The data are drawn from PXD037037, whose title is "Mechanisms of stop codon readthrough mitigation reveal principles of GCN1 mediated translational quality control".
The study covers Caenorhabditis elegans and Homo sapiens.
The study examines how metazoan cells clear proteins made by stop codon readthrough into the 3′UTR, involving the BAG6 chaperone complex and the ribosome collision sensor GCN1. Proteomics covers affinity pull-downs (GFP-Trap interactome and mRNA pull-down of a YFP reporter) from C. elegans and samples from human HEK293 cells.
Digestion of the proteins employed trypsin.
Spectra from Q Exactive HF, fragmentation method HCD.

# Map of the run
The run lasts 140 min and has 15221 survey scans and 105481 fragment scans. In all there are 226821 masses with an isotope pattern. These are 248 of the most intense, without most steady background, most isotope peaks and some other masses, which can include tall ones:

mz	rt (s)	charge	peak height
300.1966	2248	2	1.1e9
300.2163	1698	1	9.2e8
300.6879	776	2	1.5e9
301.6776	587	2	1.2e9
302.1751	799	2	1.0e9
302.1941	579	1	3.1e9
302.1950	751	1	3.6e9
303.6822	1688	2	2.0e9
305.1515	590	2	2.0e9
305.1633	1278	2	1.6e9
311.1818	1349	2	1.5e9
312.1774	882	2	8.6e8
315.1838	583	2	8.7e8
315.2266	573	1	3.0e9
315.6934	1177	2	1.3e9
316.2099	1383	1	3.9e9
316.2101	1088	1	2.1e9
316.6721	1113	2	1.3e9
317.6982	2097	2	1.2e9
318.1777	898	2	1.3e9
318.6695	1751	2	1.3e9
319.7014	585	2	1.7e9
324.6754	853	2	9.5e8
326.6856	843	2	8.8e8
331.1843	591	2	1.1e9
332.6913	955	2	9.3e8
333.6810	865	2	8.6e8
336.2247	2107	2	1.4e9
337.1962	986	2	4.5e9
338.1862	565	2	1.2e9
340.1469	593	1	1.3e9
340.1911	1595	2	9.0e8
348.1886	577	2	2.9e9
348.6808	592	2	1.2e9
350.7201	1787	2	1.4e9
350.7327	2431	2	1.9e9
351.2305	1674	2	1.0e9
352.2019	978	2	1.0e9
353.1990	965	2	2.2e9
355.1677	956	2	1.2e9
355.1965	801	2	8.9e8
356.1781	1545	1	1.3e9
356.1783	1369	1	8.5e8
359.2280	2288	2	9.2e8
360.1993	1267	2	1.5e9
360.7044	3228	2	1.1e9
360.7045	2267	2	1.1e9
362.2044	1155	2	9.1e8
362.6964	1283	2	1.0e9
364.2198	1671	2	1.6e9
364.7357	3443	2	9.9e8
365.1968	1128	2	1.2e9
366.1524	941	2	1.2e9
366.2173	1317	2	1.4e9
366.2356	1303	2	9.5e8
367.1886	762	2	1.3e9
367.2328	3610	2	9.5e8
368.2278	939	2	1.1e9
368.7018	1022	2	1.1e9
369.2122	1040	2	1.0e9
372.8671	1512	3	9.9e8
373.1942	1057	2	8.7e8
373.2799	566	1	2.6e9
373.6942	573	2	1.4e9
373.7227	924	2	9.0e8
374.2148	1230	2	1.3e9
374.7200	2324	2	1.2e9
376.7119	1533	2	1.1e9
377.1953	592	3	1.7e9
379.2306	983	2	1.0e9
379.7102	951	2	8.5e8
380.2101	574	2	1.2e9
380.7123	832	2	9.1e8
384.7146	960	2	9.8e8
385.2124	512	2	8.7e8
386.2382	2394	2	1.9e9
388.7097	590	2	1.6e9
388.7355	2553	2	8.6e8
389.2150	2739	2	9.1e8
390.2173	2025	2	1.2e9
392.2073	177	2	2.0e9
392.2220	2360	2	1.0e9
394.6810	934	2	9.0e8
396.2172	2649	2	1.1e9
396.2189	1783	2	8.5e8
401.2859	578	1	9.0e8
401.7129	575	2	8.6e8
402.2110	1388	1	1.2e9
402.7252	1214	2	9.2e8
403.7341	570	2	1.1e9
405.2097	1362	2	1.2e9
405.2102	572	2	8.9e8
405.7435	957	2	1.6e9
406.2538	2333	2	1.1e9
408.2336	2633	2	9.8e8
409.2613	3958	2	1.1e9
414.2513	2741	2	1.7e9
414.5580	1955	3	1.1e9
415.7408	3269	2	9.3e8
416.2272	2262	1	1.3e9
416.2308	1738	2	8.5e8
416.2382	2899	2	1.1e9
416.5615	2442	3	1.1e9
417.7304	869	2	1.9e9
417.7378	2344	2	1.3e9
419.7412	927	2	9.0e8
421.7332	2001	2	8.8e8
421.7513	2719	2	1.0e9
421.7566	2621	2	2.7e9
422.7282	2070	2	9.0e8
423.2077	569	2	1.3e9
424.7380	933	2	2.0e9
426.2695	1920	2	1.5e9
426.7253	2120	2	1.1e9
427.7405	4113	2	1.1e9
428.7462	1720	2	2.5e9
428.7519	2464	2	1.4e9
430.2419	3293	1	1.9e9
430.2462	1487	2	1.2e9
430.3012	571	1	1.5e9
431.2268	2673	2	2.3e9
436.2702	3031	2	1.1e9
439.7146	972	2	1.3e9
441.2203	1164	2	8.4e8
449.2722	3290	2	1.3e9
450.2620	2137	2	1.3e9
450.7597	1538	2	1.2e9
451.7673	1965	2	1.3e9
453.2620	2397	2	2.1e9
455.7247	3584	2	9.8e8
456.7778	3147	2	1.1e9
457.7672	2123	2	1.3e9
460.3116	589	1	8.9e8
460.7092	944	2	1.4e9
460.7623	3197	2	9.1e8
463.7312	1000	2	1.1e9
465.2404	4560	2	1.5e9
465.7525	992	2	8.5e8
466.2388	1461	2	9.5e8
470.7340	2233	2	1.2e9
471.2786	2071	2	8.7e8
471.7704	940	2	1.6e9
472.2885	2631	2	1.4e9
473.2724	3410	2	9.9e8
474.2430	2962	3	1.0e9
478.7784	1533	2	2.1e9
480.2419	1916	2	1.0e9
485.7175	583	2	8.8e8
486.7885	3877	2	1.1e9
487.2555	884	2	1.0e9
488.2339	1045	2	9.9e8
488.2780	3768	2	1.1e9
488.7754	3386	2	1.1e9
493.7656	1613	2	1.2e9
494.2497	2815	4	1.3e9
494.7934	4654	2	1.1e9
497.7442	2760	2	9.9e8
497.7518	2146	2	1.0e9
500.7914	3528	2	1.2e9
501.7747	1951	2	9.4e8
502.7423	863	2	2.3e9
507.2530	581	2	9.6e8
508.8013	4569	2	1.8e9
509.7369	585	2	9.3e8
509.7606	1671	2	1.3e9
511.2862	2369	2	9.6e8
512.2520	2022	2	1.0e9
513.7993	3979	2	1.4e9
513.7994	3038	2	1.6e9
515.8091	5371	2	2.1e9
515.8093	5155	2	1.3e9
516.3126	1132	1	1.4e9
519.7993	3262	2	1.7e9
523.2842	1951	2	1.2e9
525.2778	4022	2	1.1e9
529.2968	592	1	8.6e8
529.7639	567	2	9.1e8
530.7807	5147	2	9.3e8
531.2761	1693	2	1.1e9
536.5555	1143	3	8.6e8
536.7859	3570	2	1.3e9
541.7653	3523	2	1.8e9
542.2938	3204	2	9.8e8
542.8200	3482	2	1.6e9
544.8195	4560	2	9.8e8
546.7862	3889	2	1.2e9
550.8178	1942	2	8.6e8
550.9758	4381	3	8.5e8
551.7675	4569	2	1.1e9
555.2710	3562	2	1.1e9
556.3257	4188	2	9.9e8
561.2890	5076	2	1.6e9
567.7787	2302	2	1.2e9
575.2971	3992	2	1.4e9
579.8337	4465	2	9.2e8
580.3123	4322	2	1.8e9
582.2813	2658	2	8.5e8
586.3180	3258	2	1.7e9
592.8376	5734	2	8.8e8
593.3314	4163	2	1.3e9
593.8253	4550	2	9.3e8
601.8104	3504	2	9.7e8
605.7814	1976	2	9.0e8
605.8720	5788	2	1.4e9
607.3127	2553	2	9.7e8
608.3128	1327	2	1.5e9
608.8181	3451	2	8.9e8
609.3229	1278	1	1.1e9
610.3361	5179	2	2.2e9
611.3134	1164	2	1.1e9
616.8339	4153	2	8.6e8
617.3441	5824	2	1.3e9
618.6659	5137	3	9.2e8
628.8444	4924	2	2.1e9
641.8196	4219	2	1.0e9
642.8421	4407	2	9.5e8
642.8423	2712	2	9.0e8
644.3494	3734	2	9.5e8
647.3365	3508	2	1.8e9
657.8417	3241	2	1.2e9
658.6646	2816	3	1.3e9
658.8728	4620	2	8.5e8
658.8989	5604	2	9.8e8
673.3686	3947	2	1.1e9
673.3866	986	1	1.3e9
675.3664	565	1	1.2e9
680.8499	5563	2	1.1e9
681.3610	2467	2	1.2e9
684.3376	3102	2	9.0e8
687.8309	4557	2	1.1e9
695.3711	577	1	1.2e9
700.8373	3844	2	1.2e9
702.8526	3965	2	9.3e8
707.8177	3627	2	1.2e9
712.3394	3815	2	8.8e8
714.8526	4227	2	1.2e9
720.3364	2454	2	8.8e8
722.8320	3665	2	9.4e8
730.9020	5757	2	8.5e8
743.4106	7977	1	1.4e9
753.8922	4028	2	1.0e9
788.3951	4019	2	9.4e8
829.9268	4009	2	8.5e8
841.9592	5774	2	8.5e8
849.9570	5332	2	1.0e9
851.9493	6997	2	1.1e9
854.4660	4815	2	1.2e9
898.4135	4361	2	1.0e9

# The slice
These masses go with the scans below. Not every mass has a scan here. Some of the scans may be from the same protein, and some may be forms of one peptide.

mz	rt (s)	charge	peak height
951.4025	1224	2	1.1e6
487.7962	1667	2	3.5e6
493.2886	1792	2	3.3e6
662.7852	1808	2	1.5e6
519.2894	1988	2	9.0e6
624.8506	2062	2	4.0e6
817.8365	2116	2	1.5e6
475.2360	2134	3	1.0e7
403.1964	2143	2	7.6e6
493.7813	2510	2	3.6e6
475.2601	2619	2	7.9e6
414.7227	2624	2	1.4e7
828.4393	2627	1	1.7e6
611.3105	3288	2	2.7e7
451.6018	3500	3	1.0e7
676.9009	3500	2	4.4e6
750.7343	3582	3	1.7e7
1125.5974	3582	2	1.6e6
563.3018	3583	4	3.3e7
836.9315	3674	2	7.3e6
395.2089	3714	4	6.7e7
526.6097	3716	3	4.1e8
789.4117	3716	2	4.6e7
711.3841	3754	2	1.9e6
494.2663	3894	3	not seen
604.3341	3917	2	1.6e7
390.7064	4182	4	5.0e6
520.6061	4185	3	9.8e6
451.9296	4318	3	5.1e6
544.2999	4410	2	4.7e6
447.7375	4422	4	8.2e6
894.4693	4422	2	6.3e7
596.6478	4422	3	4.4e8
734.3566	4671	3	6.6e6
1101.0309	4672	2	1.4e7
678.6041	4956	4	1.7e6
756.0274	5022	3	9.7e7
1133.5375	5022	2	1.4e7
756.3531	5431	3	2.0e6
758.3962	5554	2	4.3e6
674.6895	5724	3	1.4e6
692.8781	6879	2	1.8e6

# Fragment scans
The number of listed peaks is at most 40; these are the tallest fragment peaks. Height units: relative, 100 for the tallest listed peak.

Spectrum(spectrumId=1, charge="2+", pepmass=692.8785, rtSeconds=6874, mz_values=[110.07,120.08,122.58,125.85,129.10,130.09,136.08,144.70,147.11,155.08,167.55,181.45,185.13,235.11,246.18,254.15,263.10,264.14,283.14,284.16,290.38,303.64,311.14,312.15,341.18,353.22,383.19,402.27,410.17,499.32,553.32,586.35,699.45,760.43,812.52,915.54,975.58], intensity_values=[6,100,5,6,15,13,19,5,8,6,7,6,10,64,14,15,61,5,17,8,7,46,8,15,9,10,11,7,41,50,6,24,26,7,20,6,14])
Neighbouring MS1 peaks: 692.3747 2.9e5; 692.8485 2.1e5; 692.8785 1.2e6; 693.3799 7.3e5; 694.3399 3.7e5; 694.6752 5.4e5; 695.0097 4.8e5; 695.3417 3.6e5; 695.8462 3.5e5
Marked peaks:
ion	m/z
imm(F)	120.08
y1-18	129.10
y1-17	130.09
imm(Y)	136.08
y1	147.11
internal-PG	155.08
a2	235.11
y2	246.18
internal-PGV	254.15
b2	263.10
internal-FY-28	283.14
internal-FY	311.14
internal-SPGV	341.18
internal-PGVV	353.22
y4	402.27
b3	410.17
y5	499.32
y10-17(2+)	553.32
y6	586.35
y8	812.52
y9	975.58
Match: DFFYIISPGVVK (99%)

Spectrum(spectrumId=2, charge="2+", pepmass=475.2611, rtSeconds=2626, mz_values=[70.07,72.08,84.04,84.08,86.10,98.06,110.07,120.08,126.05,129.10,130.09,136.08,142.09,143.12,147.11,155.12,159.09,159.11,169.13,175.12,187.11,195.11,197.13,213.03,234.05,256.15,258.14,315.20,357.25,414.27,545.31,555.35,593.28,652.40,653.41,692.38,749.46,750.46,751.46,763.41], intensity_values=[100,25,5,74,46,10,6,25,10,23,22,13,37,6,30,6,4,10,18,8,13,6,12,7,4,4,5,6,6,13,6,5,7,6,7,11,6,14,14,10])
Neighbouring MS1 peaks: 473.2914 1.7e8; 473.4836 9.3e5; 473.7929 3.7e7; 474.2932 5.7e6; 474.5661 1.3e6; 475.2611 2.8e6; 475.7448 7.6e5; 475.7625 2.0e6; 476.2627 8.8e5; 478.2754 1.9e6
Marked peaks:
ion	m/z
imm(P)	70.07
imm(K-17)	84.08
imm(L/I)	86.10
imm(F)	120.08
y1-18	129.10
y1-17	130.09
y1	147.11
a1	159.11
b2	258.14
y3	357.25
y4	414.27
y5	545.31
b5	593.28
y6	692.38
y7	763.41
Match: K(cm)AFMGPLK (75%)

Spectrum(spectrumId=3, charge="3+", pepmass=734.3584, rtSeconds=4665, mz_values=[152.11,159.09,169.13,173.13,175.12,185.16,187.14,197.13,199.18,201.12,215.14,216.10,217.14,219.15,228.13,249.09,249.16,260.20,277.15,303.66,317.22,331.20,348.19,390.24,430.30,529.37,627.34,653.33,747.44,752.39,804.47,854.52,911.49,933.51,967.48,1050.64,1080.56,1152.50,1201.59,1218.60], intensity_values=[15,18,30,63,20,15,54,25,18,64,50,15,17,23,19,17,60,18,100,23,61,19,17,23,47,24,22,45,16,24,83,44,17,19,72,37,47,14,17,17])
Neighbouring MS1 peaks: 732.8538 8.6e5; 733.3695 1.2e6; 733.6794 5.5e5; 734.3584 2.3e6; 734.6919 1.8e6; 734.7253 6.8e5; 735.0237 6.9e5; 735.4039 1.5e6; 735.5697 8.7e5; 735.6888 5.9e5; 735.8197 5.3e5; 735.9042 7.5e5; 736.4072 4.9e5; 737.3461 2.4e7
Marked peaks:
ion	m/z
a2	187.14
b2-18	197.13
b2	215.14
y2	260.20
y3	317.22
y4	430.30
y5	529.37
y7	747.44
y8	804.47
y9	933.51
y12-17	1201.59
y12	1218.60
Match: LTGSYNTM(ox)VGNNEGSMVLGLK (90%)

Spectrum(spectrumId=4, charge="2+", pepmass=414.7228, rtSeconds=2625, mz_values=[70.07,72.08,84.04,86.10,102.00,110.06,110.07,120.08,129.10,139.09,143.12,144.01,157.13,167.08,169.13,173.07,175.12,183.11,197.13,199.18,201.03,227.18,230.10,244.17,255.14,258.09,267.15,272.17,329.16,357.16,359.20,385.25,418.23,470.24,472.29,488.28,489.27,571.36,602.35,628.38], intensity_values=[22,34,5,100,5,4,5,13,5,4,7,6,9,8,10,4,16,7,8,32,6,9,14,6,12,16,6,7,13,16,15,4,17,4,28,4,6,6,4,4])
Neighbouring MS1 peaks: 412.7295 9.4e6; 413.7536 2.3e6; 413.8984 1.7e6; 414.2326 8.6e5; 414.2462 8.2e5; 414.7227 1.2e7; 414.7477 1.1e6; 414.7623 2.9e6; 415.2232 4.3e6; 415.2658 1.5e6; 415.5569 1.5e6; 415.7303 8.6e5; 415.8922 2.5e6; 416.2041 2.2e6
Marked peaks:
ion	m/z
imm(P)	70.07
imm(L/I)	86.10
a2	169.13
y1	175.12
b2	197.13
y2-17	255.14
y2	272.17
a3	329.16
b3	357.16
y3	359.20
b4	470.24
y4	472.29
Match: T(-h2o)LC(cam)ISPR (90%)

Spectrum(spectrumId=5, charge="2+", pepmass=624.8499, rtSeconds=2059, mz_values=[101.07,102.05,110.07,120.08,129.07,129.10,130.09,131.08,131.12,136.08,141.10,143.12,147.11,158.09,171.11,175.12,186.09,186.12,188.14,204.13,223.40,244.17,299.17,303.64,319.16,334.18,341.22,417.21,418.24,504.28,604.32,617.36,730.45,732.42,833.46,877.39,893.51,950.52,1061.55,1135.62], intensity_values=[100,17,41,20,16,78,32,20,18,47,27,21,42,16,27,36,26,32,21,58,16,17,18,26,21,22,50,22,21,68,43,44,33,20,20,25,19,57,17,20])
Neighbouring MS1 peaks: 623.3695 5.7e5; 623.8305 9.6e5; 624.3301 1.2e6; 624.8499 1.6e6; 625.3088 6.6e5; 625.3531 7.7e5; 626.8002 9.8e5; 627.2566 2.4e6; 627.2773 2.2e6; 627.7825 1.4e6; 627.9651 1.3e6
Marked peaks:
ion	m/z
imm(Q)	101.07
y1-18	129.10
y1-17	130.09
imm(Y)	136.08
a2	143.12
y1	147.11
internal-GQ-28	158.09
b2	171.11
internal-GQ	186.09
y2-18	186.12
y2	204.13
b3	299.17
y3	319.16
internal-GYL	334.18
y4	504.28
y5	617.36
y6	730.45
y7	893.51
y8	950.52
y9-17	1061.55
y10	1135.62
Match: IGQGYLIK(cam)DGK (75%)

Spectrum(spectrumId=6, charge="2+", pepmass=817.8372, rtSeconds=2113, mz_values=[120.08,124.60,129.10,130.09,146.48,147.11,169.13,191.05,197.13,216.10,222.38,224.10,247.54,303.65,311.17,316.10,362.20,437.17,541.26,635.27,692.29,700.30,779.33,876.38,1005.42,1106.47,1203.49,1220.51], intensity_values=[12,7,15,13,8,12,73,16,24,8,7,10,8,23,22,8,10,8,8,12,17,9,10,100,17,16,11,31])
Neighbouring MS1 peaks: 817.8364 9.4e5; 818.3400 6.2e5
Marked peaks: none
Match: no peptide assigned

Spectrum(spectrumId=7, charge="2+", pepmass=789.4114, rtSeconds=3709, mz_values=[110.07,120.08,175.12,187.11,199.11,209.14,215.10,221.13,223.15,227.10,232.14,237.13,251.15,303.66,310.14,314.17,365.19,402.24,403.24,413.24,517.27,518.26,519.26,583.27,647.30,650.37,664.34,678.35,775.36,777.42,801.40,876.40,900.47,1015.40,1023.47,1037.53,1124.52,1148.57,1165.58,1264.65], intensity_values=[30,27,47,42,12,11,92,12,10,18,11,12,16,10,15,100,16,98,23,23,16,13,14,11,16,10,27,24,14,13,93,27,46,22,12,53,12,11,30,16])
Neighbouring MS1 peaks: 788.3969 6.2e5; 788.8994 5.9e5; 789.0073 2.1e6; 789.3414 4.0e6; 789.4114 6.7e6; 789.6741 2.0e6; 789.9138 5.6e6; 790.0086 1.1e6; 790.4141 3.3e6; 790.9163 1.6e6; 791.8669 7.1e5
Marked peaks:
ion	m/z
imm(H)	110.07
imm(F)	120.08
y1	175.12
a2	187.11
internal-HV-28	209.14
b2	215.10
y2	232.14
internal-HV	237.13
b3	314.17
internal-VQH	365.19
y4	402.24
b4	413.24
y5	517.27
y9(2+)	519.26
y6	664.34
b6	678.35
b7	777.42
y7	801.40
y8	900.47
y9	1037.53
y10	1165.58
y11	1264.65
Match: DVVVQHVHFDGLGR (99%)
Probable co-eluting peptide: HLANMM(ox)GEDPETFTQEDIDR, 3+, precursor 789.01. Ions: b2 251.15, y4 518.26, y5 647.30, y6 775.36, y7 876.40, b9 1015.40, y8 1023.47, y9 1124.52

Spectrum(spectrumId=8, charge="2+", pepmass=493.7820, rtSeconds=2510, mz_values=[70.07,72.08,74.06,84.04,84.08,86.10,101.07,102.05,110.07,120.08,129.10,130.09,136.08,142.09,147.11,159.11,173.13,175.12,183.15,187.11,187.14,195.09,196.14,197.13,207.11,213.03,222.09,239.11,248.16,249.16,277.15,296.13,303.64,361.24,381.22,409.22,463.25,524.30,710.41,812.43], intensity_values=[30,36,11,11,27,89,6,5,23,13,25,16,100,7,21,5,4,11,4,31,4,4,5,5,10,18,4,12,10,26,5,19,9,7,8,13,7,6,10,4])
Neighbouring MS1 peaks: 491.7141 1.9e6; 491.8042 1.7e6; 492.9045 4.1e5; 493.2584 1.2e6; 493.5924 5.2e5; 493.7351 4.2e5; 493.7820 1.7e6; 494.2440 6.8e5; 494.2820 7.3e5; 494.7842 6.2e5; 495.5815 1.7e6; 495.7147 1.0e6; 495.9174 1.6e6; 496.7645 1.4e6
Marked peaks:
ion	m/z
imm(T)	74.06
imm(K-17)	84.08
imm(L/I)	86.10
y1-18	129.10
y1-17	130.09
imm(Y)	136.08
y1	147.11
y2	248.16
a2	249.16
b2	277.15
y3	361.24
b3	463.25
y5	710.41
Match: YLK(cm)YLTK (75%)

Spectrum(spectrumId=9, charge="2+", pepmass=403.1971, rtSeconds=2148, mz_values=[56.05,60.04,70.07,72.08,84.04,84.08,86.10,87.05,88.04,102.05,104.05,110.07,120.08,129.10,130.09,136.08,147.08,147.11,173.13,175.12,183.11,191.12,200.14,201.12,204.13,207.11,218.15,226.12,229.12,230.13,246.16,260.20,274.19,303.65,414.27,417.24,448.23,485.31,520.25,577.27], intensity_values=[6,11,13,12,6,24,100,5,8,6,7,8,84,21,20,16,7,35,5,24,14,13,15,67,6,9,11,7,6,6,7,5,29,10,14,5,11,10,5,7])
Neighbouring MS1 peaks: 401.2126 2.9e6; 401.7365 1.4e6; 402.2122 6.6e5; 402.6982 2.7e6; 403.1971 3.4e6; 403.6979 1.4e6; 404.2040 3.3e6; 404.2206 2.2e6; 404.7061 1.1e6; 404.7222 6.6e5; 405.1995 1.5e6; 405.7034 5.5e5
Marked peaks:
ion	m/z
imm(E-18)	84.04
imm(L/I)	86.10
a1	88.04
imm(E)	102.05
imm(M)	104.05
y1	175.12
a2	201.12
b2	229.12
y2	246.16
y4	448.23
y5	577.27
Match: DLEAMAR (95%)

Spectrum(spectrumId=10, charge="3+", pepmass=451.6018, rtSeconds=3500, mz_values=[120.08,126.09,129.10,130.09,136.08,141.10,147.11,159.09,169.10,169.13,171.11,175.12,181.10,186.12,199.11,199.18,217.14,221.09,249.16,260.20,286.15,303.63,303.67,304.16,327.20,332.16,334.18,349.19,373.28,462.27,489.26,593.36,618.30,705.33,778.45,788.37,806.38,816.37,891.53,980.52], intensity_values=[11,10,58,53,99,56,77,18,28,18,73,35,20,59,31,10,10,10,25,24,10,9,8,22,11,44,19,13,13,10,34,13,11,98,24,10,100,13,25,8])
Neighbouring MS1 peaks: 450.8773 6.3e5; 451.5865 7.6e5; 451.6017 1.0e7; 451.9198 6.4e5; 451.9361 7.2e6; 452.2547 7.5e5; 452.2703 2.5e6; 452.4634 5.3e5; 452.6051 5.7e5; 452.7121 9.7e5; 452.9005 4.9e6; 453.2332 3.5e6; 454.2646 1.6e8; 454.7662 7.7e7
Marked peaks:
ion	m/z
y1-18	129.10
y1-17	130.09
imm(Y)	136.08
y1	147.11
b1	171.11
y2	260.20
b2	334.18
y3	373.28
b3	462.27
y5	593.36
y7	778.45
y8	891.53
b8	980.52
Match: (cam)-IYKIGQGYLIK (85%)

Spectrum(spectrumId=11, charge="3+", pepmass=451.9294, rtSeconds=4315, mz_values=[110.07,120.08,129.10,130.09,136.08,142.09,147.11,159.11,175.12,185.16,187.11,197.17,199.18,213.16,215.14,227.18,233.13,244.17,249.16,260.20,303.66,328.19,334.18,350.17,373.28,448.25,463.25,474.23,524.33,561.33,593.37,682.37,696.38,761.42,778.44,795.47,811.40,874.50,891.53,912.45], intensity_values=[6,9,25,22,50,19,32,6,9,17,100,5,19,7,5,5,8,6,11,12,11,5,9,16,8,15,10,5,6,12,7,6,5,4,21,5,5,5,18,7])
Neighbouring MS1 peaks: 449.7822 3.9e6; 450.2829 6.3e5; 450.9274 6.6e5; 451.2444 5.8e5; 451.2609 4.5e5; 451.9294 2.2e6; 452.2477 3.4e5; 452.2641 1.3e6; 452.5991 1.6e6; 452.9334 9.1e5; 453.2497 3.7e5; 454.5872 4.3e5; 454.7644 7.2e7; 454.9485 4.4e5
Against scan 10, this peptide measures about 0.98 Da heavier. The peaks in common include that scan's y1, y2, y3, y5, y7 and y8. Shifted by that mass: scan 10's b3 to 463.25.
Marked peaks:
ion	m/z
y1-18	129.10
y1-17	130.09
imm(Y)	136.08
y1	147.11
a2	249.16
y2	260.20
internal-GYL	334.18
y3	373.28
b3	463.25
y5	593.37
b6	761.42
y7	778.44
y8-17	874.50
y8	891.53
Match: IYK(cm)IGQGYLIK (70%)

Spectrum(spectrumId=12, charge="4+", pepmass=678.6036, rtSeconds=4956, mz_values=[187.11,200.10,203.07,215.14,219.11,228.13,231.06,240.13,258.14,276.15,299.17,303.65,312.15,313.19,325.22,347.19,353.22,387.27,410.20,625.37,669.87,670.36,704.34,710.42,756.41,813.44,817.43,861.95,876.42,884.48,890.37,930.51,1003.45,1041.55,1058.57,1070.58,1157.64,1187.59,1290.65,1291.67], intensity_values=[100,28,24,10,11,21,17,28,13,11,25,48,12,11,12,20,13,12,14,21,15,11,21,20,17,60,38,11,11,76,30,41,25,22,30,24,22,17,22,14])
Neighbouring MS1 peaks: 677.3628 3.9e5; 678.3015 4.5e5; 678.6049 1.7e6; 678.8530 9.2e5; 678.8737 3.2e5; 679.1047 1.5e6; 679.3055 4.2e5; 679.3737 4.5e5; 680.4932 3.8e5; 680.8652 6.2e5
Marked peaks:
ion	m/z
a2	203.07
b2	231.06
y5(2+)	313.19
internal-KPV	325.22
y3	387.27
y5	625.37
y6	756.41
y7	813.44
y15(2+)	861.95
b8	876.42
y8	884.48
y9	1070.58
y11	1290.65
Match: DDPSKPVHLTAFLGYK(cm)AGMTHIVR (40%)

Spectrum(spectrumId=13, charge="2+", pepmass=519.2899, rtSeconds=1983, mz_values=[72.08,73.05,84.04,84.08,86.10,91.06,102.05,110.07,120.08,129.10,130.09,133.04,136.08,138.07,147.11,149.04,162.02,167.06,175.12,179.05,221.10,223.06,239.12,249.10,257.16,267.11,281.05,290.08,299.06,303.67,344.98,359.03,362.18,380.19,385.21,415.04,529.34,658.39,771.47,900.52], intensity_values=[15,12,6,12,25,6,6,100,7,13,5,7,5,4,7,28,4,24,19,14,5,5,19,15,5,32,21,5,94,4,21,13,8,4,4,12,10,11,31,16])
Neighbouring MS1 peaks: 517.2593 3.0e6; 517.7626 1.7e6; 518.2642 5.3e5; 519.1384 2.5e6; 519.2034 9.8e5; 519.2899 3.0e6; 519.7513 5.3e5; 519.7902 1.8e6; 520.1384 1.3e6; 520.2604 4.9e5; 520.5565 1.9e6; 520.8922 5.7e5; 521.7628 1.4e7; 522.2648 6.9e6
Marked peaks:
ion	m/z
imm(V)	72.08
imm(E-18)	84.04
imm(L/I)	86.10
imm(E)	102.05
imm(H)	110.07
y1	175.12
a2	239.12
b2-18	249.10
y2-17	257.16
b2	267.11
b3-18	362.18
b3	380.19
internal-IEAA	385.21
y5	529.34
y6	658.39
y7	771.47
y8	900.52
Match: HEIEAAIVR (99%)

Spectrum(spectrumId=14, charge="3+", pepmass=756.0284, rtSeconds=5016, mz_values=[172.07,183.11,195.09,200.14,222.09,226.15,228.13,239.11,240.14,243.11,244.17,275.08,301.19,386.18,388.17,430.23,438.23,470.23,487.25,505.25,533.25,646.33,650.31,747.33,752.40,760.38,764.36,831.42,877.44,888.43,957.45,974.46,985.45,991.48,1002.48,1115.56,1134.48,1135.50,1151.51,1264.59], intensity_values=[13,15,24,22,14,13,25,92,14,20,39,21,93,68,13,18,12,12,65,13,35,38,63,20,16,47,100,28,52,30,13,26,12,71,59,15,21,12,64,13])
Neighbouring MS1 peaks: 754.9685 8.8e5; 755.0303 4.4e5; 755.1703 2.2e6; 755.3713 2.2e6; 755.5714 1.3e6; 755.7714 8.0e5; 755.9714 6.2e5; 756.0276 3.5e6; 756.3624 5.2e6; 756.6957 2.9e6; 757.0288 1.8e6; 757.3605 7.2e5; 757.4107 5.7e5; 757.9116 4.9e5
Marked peaks:
ion	m/z
internal-GN	172.07
internal-LN-28	200.14
y2-18	226.15
internal-LN	228.13
b2	239.11
internal-NAG	243.11
y2	244.17
internal-C(cam)N	275.08
y3	301.19
b3	386.18
internal-NLC(cam)	388.17
y4	430.23
y5	487.25
a4	505.25
b4	533.25
b5	646.33
y6	650.31
y7-17	747.33
b6	760.38
y7	764.36
b7	831.42
y8	877.44
b8	888.43
y9-17	974.46
b9-17	985.45
y9	991.48
b9	1002.48
b10	1115.56
y10-17	1134.48
y10	1151.51
y11	1264.59
Match: THFFLNAGNLC(cam)NLNYGEGPK (99%)

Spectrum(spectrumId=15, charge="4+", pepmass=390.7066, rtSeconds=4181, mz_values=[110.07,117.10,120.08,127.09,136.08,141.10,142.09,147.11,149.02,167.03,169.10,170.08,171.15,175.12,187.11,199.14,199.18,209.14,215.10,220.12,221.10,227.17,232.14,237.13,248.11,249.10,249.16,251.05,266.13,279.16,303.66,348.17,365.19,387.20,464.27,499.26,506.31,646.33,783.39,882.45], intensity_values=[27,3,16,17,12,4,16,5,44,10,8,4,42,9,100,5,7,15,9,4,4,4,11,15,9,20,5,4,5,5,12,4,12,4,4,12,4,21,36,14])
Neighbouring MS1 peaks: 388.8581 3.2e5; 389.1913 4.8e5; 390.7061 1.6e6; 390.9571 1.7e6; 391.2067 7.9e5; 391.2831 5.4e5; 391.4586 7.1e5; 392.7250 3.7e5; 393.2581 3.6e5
Relative to scan 7, this peptide measures about 18.01 Da lighter. The peaks in common include scan 7's b2, y1 and y2. Moved by the same mass: scan 7's y5 to 499.26, y6 to 646.33, y7 to 783.39, y8 to 882.45.
Marked peaks:
ion	m/z
imm(H)	110.07
imm(F)	120.08
internal-VV-28	171.15
y1	175.12
a2	187.11
internal-VV	199.14
internal-HV-28	209.14
b2	215.10
y2	232.14
internal-HV	237.13
internal-QH	266.13
internal-VQH	365.19
y5	499.26
y6	646.33
y7	783.39
y8	882.45
Match: DVVVQHVHFD(-h2o)GLGR (85%)

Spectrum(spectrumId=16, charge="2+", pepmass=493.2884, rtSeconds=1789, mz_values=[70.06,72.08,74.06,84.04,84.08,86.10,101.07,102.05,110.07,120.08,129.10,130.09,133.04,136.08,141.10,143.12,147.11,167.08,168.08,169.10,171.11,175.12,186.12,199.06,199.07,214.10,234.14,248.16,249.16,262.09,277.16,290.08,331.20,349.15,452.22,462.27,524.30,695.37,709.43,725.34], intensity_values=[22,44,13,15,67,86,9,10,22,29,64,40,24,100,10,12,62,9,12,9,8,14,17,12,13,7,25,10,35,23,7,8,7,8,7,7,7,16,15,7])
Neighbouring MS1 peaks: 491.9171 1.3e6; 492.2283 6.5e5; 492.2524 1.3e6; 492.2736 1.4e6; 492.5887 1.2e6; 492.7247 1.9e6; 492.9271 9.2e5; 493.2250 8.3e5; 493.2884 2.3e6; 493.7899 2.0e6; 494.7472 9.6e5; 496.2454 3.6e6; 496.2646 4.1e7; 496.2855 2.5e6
Marked peaks:
ion	m/z
imm(T)	74.06
imm(K-17)	84.08
imm(L/I)	86.10
y1-18	129.10
y1-17	130.09
imm(Y)	136.08
y1	147.11
y2	248.16
a2	249.16
b2	277.16
b3	462.27
y4	524.30
y5	709.43
Match: YLK(cam)YLTK (85%)

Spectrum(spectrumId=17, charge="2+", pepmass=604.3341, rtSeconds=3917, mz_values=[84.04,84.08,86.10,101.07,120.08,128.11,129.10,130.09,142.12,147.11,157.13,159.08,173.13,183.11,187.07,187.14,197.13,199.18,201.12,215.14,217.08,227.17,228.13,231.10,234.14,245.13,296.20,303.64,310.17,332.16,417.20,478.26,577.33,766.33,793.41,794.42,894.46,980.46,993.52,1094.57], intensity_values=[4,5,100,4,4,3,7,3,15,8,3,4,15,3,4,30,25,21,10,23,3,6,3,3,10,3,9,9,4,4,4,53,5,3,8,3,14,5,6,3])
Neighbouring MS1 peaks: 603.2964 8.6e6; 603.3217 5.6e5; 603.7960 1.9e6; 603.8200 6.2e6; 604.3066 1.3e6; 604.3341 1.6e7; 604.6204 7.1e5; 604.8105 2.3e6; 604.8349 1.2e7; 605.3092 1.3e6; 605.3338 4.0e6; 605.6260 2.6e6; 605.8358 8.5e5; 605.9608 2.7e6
Marked peaks:
ion	m/z
imm(E-18)	84.04
imm(K-17)	84.08
imm(L/I)	86.10
imm(F)	120.08
y1-18	129.10
y1-17	130.09
y1	147.11
internal-TV-28	173.13
internal-TV-18	183.11
a2	187.14
b2-18	197.13
internal-TV	201.12
b2	215.14
internal-SE	217.08
y2	234.14
internal-PF	245.13
b3-18	296.20
internal-PFS	332.16
internal-VTSE	417.20
y4	478.26
y5	577.33
y7	793.41
y8	894.46
y9	993.52
y10	1094.57
Match: ITVTSEVPFSK (90%)

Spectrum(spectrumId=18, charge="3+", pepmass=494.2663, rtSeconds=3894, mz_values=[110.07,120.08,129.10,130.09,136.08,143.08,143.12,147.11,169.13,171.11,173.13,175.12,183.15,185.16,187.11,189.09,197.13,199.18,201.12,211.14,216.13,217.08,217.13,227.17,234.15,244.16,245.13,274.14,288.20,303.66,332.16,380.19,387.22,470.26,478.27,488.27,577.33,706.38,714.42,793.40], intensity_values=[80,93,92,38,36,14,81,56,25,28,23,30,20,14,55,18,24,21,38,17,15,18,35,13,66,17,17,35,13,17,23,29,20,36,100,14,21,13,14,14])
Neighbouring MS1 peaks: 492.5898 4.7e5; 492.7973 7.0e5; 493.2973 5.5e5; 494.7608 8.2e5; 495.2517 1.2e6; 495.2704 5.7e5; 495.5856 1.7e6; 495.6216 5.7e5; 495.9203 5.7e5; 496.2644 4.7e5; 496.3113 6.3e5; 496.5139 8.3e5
Compared with scan 17, this peptide measures about 273.12 Da heavier. The peaks in common include that scan's y1, y2, y4, y5 and y7. Moved by the same mass: scan 17's b2 to 488.27 (b4 here).
Marked peaks:
ion	m/z
imm(F)	120.08
y1-18	129.10
y1-17	130.09
y1	147.11
y2-18	216.13
y2	234.15
b2	274.14
internal-PFS	332.16
b3	387.22
b4-18	470.26
y4	478.27
b4	488.27
y5	577.33
y6	706.38
y7	793.40
Match: SK(cm)ITVTSEVPFSK (75%)

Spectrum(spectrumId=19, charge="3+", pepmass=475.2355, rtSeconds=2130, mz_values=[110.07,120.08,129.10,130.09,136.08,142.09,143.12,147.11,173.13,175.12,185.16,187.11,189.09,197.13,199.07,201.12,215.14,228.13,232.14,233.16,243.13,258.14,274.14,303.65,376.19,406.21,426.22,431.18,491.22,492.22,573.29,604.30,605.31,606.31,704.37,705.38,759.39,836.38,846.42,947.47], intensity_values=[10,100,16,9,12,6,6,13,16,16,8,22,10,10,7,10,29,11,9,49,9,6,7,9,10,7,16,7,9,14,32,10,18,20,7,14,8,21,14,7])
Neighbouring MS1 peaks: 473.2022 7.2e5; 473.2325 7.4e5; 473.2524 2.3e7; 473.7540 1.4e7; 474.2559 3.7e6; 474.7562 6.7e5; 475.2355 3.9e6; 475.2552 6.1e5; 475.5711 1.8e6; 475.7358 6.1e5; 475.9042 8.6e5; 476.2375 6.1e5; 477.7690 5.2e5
Marked peaks:
ion	m/z
imm(H)	110.07
imm(F)	120.08
y1	175.12
internal-TS	189.09
y2	232.14
a2	233.16
internal-SK(cm)	274.14
b3	376.19
y4	426.22
y5	573.29
y6	759.39
y7	846.42
y8	947.47
Match: FIDTTSK(cm)FGHGR (75%)

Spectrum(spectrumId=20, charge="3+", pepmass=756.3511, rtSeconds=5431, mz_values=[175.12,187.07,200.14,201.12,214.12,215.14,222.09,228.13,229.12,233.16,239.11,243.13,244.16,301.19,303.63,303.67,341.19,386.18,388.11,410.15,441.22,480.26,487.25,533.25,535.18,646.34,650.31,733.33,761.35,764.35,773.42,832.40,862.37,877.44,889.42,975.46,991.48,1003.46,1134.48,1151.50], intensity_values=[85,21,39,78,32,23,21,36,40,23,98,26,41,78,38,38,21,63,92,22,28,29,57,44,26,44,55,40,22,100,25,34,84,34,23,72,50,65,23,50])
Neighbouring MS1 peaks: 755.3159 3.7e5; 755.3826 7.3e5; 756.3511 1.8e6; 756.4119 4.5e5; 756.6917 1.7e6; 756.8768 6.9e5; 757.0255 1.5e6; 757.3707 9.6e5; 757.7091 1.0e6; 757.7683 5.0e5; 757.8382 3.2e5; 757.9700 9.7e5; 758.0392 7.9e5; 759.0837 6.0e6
Compared with scan 14, the neutral mass is about 0.97 Da heavier. Shared peaks include that scan's y2, y3, y5, y6, y7, y8, y9 and y10. Moved by the same mass: that scan's b6 to 761.35, b9 to 1003.46.
Marked peaks:
ion	m/z
internal-N(deam)A	187.07
internal-NL-28	200.14
internal-LN(deam)-28	201.12
internal-NL	228.13
internal-LN(deam)	229.12
b2	239.11
y2	244.16
y3	301.19
b3	386.18
y5	487.25
b4	533.25
b5	646.34
y6	650.31
b6	761.35
y7	764.35
b7	832.40
y8	877.44
b8	889.42
y9	991.48
b9	1003.46
y10-17	1134.48
y10	1151.50
Match: THFFLN(deam)AGNLC(cam)NLNYGEGPK (98%)

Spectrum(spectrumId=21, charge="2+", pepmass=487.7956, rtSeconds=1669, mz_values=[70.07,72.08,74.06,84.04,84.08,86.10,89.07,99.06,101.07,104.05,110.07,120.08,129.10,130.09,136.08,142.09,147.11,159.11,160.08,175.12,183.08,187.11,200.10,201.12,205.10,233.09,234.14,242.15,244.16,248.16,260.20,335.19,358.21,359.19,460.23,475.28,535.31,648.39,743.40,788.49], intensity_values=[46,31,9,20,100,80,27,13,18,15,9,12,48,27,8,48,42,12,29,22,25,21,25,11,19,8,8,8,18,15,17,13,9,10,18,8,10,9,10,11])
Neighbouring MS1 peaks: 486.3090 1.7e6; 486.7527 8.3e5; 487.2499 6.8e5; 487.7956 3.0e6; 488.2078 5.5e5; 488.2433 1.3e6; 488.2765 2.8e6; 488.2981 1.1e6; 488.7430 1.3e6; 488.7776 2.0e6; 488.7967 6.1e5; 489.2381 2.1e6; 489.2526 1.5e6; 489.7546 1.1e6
Marked peaks:
ion	m/z
imm(V)	72.08
imm(T)	74.06
imm(Q-17)	84.04
imm(K-17)	84.08
imm(L/I)	86.10
imm(Q)	101.07
y1-18	129.10
y1-17	130.09
y1	147.11
a1	159.11
b4-17(2+)	242.15
y2	248.16
y3-18	358.21
y3-17	359.19
y4	475.28
y7	788.49
Match: K(cm)SLLVQTK (75%)

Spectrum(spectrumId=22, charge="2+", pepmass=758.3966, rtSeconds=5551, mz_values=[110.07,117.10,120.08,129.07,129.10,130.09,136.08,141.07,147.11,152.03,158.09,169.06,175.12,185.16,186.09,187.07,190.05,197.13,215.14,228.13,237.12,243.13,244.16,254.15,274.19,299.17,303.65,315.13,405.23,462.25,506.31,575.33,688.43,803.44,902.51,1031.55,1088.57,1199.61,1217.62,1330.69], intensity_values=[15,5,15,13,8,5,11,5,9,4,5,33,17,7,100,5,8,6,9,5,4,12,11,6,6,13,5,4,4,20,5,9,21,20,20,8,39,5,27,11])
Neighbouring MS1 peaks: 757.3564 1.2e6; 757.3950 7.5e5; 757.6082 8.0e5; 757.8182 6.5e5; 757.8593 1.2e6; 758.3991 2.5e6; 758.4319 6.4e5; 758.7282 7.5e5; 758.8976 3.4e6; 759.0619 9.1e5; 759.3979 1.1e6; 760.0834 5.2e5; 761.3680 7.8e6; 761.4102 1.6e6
Marked peaks:
ion	m/z
a2	158.09
b2-17	169.06
y1	175.12
b2	186.09
internal-EG	187.07
internal-IE-28	215.14
internal-IE	243.13
y2	274.19
b3	299.17
y3	405.23
y4	462.25
y5	575.33
y7	803.44
y8	902.51
y9	1031.55
y10	1088.57
y11-18	1199.61
y11	1217.62
y12	1330.69
Match: GQIEGEVDLIGMVR (99%)

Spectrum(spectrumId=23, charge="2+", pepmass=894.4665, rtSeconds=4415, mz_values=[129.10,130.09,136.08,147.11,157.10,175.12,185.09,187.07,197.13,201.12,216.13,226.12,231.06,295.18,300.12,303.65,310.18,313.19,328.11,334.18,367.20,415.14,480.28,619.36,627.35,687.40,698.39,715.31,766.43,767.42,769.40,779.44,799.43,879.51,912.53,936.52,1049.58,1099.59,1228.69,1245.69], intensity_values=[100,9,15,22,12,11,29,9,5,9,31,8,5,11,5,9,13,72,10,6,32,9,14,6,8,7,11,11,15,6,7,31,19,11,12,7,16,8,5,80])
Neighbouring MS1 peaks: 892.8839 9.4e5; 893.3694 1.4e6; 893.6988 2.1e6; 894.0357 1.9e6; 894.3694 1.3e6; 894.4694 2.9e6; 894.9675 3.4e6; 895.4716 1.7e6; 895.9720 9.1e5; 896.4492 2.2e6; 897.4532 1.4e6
Marked peaks:
ion	m/z
y1-18	129.10
y1-17	130.09
imm(Y)	136.08
y1	147.11
internal-PS-28	157.10
internal-PS	185.09
internal-PV	197.13
internal-SK	216.13
b2	231.06
internal-PSK-18	295.18
a3	300.12
y2	310.18
internal-PSK	313.19
b3	328.11
internal-PVH	334.18
y3	367.20
b4	415.14
y4	480.28
internal-PVHLTA	619.36
y5	627.35
y12(2+)	687.40
y6	698.39
y14(2+)	779.44
y7	799.43
y8	912.53
y9	1049.58
y11	1245.69
Match: DDPSKPVHLTAFLGYK (99%)

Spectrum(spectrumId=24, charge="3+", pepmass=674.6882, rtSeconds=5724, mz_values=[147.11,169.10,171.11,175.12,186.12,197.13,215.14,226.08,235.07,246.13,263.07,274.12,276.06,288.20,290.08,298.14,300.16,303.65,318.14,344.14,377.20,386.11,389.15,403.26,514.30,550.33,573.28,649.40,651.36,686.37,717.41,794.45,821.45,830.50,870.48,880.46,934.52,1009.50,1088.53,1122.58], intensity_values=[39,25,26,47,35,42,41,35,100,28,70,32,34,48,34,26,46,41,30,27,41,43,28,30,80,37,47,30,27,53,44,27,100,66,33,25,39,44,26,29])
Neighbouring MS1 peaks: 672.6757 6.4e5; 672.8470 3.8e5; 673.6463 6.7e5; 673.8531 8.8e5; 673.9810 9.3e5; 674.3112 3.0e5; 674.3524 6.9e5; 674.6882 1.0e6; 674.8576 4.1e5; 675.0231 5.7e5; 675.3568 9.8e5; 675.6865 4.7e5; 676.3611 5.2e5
Marked peaks:
ion	m/z
y1	147.11
internal-EIG	300.16
internal-DDI	344.14
y3	403.26
y4	550.33
b5	573.28
y5	649.40
b6	686.37
y7	821.45
y8	934.52
b9	1088.53
Match: TKDDIIIC(cam)EIGDVFK(cam)AK (65%); or TKDDIIIC(cam)EIGDVFKAK(cam) (5%)
The site of the modification is ambiguous.

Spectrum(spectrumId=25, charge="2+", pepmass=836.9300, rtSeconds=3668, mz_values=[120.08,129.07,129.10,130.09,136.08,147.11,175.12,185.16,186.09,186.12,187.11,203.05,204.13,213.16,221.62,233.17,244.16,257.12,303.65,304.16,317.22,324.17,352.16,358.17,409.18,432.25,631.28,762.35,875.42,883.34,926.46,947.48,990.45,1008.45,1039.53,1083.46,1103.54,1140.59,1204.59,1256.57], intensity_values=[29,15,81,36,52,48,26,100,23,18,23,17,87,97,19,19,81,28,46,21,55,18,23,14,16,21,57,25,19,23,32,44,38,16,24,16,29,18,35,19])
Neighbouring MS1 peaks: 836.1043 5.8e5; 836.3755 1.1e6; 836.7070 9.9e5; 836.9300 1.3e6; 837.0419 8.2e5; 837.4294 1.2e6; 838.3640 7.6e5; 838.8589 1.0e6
Marked peaks:
ion	m/z
internal-AG	129.07
y1-18	129.10
y1-17	130.09
y1	147.11
a2	185.16
internal-GQ	186.09
b2	213.16
y2	244.16
internal-AGQ	257.12
internal-AGQT	358.17
y6-17	631.28
y7	762.35
y8	875.42
y9-64	926.46
y9	990.45
y10	1103.54
y11-64	1140.59
y11	1204.59
Match: VLAGQTLDINM(ox)AGEPK (99%)

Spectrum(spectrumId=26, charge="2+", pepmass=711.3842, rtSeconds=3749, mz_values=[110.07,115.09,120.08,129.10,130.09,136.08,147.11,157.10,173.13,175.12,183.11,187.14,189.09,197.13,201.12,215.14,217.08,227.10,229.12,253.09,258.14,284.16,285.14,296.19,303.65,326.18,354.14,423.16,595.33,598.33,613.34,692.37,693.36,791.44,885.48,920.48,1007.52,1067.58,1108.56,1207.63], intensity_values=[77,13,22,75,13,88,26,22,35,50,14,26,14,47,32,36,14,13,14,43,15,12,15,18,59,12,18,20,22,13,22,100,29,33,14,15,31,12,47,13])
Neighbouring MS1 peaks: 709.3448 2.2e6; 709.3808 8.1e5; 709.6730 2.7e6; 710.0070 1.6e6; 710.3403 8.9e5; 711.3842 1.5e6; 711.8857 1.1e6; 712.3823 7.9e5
Against scan 17, the neutral mass is about 214.10 Da heavier. The peaks in common include that scan's b2. Moved by the same mass: scan 17's y4 to 692.37 (y5 here), y5 to 791.44 (y6 here), y7 to 1007.52 (y8 here), y8 to 1108.56 (y9 here), y9 to 1207.63 (y10 here).
Marked peaks:
ion	m/z
imm(F)	120.08
y1	175.12
a2	187.14
b2-18	197.13
b2	215.14
b3-18	296.19
y5	692.37
y6	791.44
y7	920.48
y8	1007.52
y9	1108.56
y10	1207.63
Match: ITVTSEVPFSK(cm)R (70%)

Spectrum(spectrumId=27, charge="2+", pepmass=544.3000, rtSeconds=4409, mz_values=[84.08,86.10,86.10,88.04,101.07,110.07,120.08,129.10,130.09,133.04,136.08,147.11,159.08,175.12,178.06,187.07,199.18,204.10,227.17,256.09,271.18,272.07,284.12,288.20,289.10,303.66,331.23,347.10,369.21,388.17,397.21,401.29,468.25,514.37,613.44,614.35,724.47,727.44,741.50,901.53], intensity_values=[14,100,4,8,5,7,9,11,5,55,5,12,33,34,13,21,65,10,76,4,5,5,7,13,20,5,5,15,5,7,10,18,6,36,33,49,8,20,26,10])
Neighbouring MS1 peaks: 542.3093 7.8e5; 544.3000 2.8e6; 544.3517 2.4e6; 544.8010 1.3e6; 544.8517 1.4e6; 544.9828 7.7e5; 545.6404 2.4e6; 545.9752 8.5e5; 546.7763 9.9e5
Marked peaks:
ion	m/z
imm(L/I)	86.10
a1	88.04
imm(Q)	101.07
imm(C(cam))	133.04
a2	159.08
y1	175.12
b2	187.07
internal-LL-28	199.18
internal-LL	227.17
y2-17	271.18
y2	288.20
internal-C(cam)Q	289.10
b3	347.10
internal-C(cam)QV	388.17
y3	401.29
y4	514.37
y5	613.44
y6-17	724.47
y6	741.50
y7	901.53
Match: DAC(cam)QVLLLR (99%)

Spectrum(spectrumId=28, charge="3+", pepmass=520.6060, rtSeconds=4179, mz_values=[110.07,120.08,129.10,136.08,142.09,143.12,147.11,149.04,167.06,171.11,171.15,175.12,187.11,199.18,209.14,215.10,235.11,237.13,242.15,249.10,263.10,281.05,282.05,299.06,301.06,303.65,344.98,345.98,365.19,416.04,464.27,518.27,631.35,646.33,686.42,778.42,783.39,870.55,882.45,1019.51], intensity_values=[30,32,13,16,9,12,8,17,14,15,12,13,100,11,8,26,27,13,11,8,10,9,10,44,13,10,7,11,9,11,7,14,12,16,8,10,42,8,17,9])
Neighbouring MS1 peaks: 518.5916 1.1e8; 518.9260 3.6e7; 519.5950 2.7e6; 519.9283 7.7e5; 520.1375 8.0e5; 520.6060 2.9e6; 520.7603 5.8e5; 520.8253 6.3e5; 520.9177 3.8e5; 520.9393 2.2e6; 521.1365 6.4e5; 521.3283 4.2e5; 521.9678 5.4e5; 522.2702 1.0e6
Marked peaks:
ion	m/z
imm(H)	110.07
imm(F)	120.08
internal-GL-28	143.12
internal-GL	171.11
y1	175.12
a2	187.11
internal-HV-28	209.14
b2	215.10
internal-HV	237.13
internal-VQH	365.19
y6	646.33
y7	783.39
y8	882.45
y9	1019.51
Match: DVVVQHVHFD(-h2o)GLGR (35%)

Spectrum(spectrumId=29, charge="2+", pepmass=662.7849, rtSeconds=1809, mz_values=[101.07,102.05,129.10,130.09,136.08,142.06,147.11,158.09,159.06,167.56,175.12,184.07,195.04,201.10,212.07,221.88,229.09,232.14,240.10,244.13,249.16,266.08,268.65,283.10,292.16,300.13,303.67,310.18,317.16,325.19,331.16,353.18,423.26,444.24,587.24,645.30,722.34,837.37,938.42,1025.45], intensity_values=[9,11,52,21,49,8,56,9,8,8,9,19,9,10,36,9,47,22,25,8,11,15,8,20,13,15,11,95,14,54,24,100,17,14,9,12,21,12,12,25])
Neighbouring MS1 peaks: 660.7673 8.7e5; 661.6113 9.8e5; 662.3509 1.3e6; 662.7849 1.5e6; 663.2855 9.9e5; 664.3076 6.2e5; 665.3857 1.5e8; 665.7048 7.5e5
Marked peaks:
ion	m/z
y1-18	129.10
y1-17	130.09
imm(Y)	136.08
y1	147.11
a2	201.10
b2-17	212.07
b2	229.09
y2	244.13
b3-17	283.10
b3	300.13
y3	331.16
y4	444.24
y6	722.34
y7	837.37
y8	938.42
y9	1025.45
Match: NNASTDYDLSD(-h2o)K (85%); or NNASTDYDLS(-h2o)DK (5%)
The site of the modification is ambiguous.

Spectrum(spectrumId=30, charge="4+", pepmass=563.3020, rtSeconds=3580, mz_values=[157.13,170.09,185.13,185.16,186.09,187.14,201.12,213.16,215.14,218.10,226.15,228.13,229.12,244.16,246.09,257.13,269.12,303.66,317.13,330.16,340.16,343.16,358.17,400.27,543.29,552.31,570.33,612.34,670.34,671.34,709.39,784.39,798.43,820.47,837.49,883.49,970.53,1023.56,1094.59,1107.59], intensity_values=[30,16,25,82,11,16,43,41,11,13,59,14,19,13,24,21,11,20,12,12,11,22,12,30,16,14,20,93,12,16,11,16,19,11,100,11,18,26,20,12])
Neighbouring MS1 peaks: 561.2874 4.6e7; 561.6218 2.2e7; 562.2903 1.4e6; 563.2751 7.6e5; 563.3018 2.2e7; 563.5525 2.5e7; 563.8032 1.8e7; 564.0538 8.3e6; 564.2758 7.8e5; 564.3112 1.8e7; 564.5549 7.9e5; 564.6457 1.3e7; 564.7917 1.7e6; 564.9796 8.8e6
Marked peaks:
ion	m/z
internal-LA-28	157.13
internal-LA	185.13
a2	185.16
internal-GQ	186.09
internal-TL-28	187.14
internal-LD-28	201.12
b2	213.16
internal-TL	215.14
internal-NM-28	218.10
y2-18	226.15
internal-IN	228.13
internal-LD	229.12
y2	244.16
internal-NM	246.09
internal-AGQ	257.13
internal-NMA	317.13
internal-TLD	330.16
internal-DIN	343.16
internal-AGQT	358.17
y3	400.27
b6-18	552.31
b6	570.33
y5	612.34
y12(2+)	670.34
y14(2+)	784.39
b8	798.43
y7-17	820.47
y7	837.49
y9	1023.56
y10	1094.59
Match: VLAGQTLDINMAGEPKPDRPK (99%)

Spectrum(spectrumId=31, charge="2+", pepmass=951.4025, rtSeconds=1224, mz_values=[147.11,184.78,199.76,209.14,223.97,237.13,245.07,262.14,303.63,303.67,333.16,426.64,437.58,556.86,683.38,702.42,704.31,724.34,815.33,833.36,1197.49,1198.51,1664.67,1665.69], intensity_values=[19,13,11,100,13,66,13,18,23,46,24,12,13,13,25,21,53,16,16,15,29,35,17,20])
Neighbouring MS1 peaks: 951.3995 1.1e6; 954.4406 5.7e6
Marked peaks:
ion	m/z
y1	147.11
a2	209.14
b2	237.13
y2	262.14
b3-18	333.16
y6	704.31
y7-18	815.33
y7	833.36
b10	1197.49
y14	1664.67
y14 iso1	1665.69
Match: HVNSNQC(cam)LDEPSEEDK at M+1 (90%)

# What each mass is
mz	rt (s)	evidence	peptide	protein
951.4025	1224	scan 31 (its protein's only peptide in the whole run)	HVNSNQC(cam)LDEPSEEDK at M+1	GALNT13 (rests on one peptide)
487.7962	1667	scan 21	K(cm)SLLVQTK (uncertain)	RPL3, if the peptide is right
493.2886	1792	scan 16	YLK(cam)YLTK	RPL22 (or a close relative)
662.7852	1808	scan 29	NNASTDYDLSD(-h2o)K (site uncertain)	RPL3
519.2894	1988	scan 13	HEIEAAIVR	CUL3
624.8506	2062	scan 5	IGQGYLIK(cam)DGK (uncertain)	RPL3, if the peptide is right
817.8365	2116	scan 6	unknown	-
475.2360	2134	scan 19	FIDTTSK(cm)FGHGR (uncertain)	RPL3 (or a close relative), if the peptide is right
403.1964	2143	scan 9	DLEAMAR	SURF1
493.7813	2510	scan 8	YLK(cm)YLTK (uncertain)	RPL22 (or a close relative), if the peptide is right
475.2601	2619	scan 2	K(cm)AFMGPLK (uncertain)	RPL3, if the peptide is right
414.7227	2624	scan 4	T(-h2o)LC(cam)ISPR	EXOSC7
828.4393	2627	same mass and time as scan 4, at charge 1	T(-h2o)LC(cam)ISPR	EXOSC7
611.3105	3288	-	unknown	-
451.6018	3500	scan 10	(cam)-IYKIGQGYLIK	RPL3
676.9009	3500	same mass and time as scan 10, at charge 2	(cam)-IYKIGQGYLIK	RPL3
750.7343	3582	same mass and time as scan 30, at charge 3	VLAGQTLDINMAGEPKPDRPK	RALY
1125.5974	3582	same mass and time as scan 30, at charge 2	VLAGQTLDINMAGEPKPDRPK	RALY
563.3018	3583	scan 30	VLAGQTLDINMAGEPKPDRPK	RALY
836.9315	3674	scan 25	VLAGQTLDINM(ox)AGEPK	RALY
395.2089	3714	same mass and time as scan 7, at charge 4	DVVVQHVHFDGLGR	SAMM50
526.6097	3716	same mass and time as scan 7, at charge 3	DVVVQHVHFDGLGR	SAMM50
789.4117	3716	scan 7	DVVVQHVHFDGLGR	SAMM50
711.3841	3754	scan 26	ITVTSEVPFSK(cm)R (uncertain)	RPL22, if the peptide is right
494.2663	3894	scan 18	SK(cm)ITVTSEVPFSK (uncertain)	RPL22, if the peptide is right
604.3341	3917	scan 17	ITVTSEVPFSK	RPL22
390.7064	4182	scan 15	DVVVQHVHFD(-h2o)GLGR	SAMM50
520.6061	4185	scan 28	DVVVQHVHFD(-h2o)GLGR (only a guess)	SAMM50, if the peptide is right
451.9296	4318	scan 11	IYK(cm)IGQGYLIK (uncertain)	RPL3, if the peptide is right
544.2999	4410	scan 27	DAC(cam)QVLLLR	SLC30A5
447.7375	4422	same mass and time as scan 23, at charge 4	DDPSKPVHLTAFLGYK	RPL3
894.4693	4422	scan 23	DDPSKPVHLTAFLGYK	RPL3
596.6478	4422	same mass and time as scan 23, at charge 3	DDPSKPVHLTAFLGYK	RPL3
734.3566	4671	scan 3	LTGSYNTM(ox)VGNNEGSMVLGLK	SAMM50
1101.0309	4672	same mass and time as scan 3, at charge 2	LTGSYNTM(ox)VGNNEGSMVLGLK	SAMM50
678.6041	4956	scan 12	DDPSKPVHLTAFLGYK(cm)AGMTHIVR (only a guess)	RPL3, if the peptide is right
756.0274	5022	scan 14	THFFLNAGNLC(cam)NLNYGEGPK	SAMM50
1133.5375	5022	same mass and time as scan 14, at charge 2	THFFLNAGNLC(cam)NLNYGEGPK	SAMM50
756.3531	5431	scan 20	THFFLN(deam)AGNLC(cam)NLNYGEGPK	SAMM50
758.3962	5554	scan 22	GQIEGEVDLIGMVR	SURF1
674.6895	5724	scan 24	TKDDIIIC(cam)EIGDVFK(cam)AK (uncertain)	SAMM50, if the peptide is right
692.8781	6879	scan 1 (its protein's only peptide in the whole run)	DFFYIISPGVVK	GALNT13 (rests on one peptide)

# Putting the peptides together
- Scans 1 and 31: 2 peptides of Polypeptide N-acetylgalactosaminyltransferase 13 (GALNT13, Q8IUC8, Homo sapiens). These scans cover residues 378-389 and 516-531 of its 556 residues.
- Scans 3, 7, 14, 15 and 20: 3 peptides of Sorting and assembly machinery component 50 homolog (SAMM50, Q9Y512, Homo sapiens). These scans cover residues 44-57, 128-148 and 393-412 of its 469 residues. Scans 24 and 28 may belong here too.
- Scans 9 and 22: 2 peptides of Surfeit locus protein 1 (SURF1, Q15526, Homo sapiens). These scans cover residues 195-208 and 231-237 of its 300 residues.
- Scans 10, 23 and 29: 3 peptides of Large ribosomal subunit protein uL3 (RPL3, P39023, Homo sapiens). These scans cover residues 35-50, 284-294 and 301-312 of its 403 residues. Scans 2, 5, 11, 12, 19 and 21 may belong here too.
- Scans 16 and 17: 2 peptides of Large ribosomal subunit protein eL22 (RPL22, P35268, Homo sapiens). These scans cover residues 70-80 and 82-88 of its 128 residues. 1 of the peptides could also come from a close relative. Scans 8, 18 and 26 may belong here too.
- Scans 25 and 30: 2 peptides of RNA-binding protein Raly (RALY, Q9UKM9, Homo sapiens). These scans cover residues 79-99 of its 306 residues.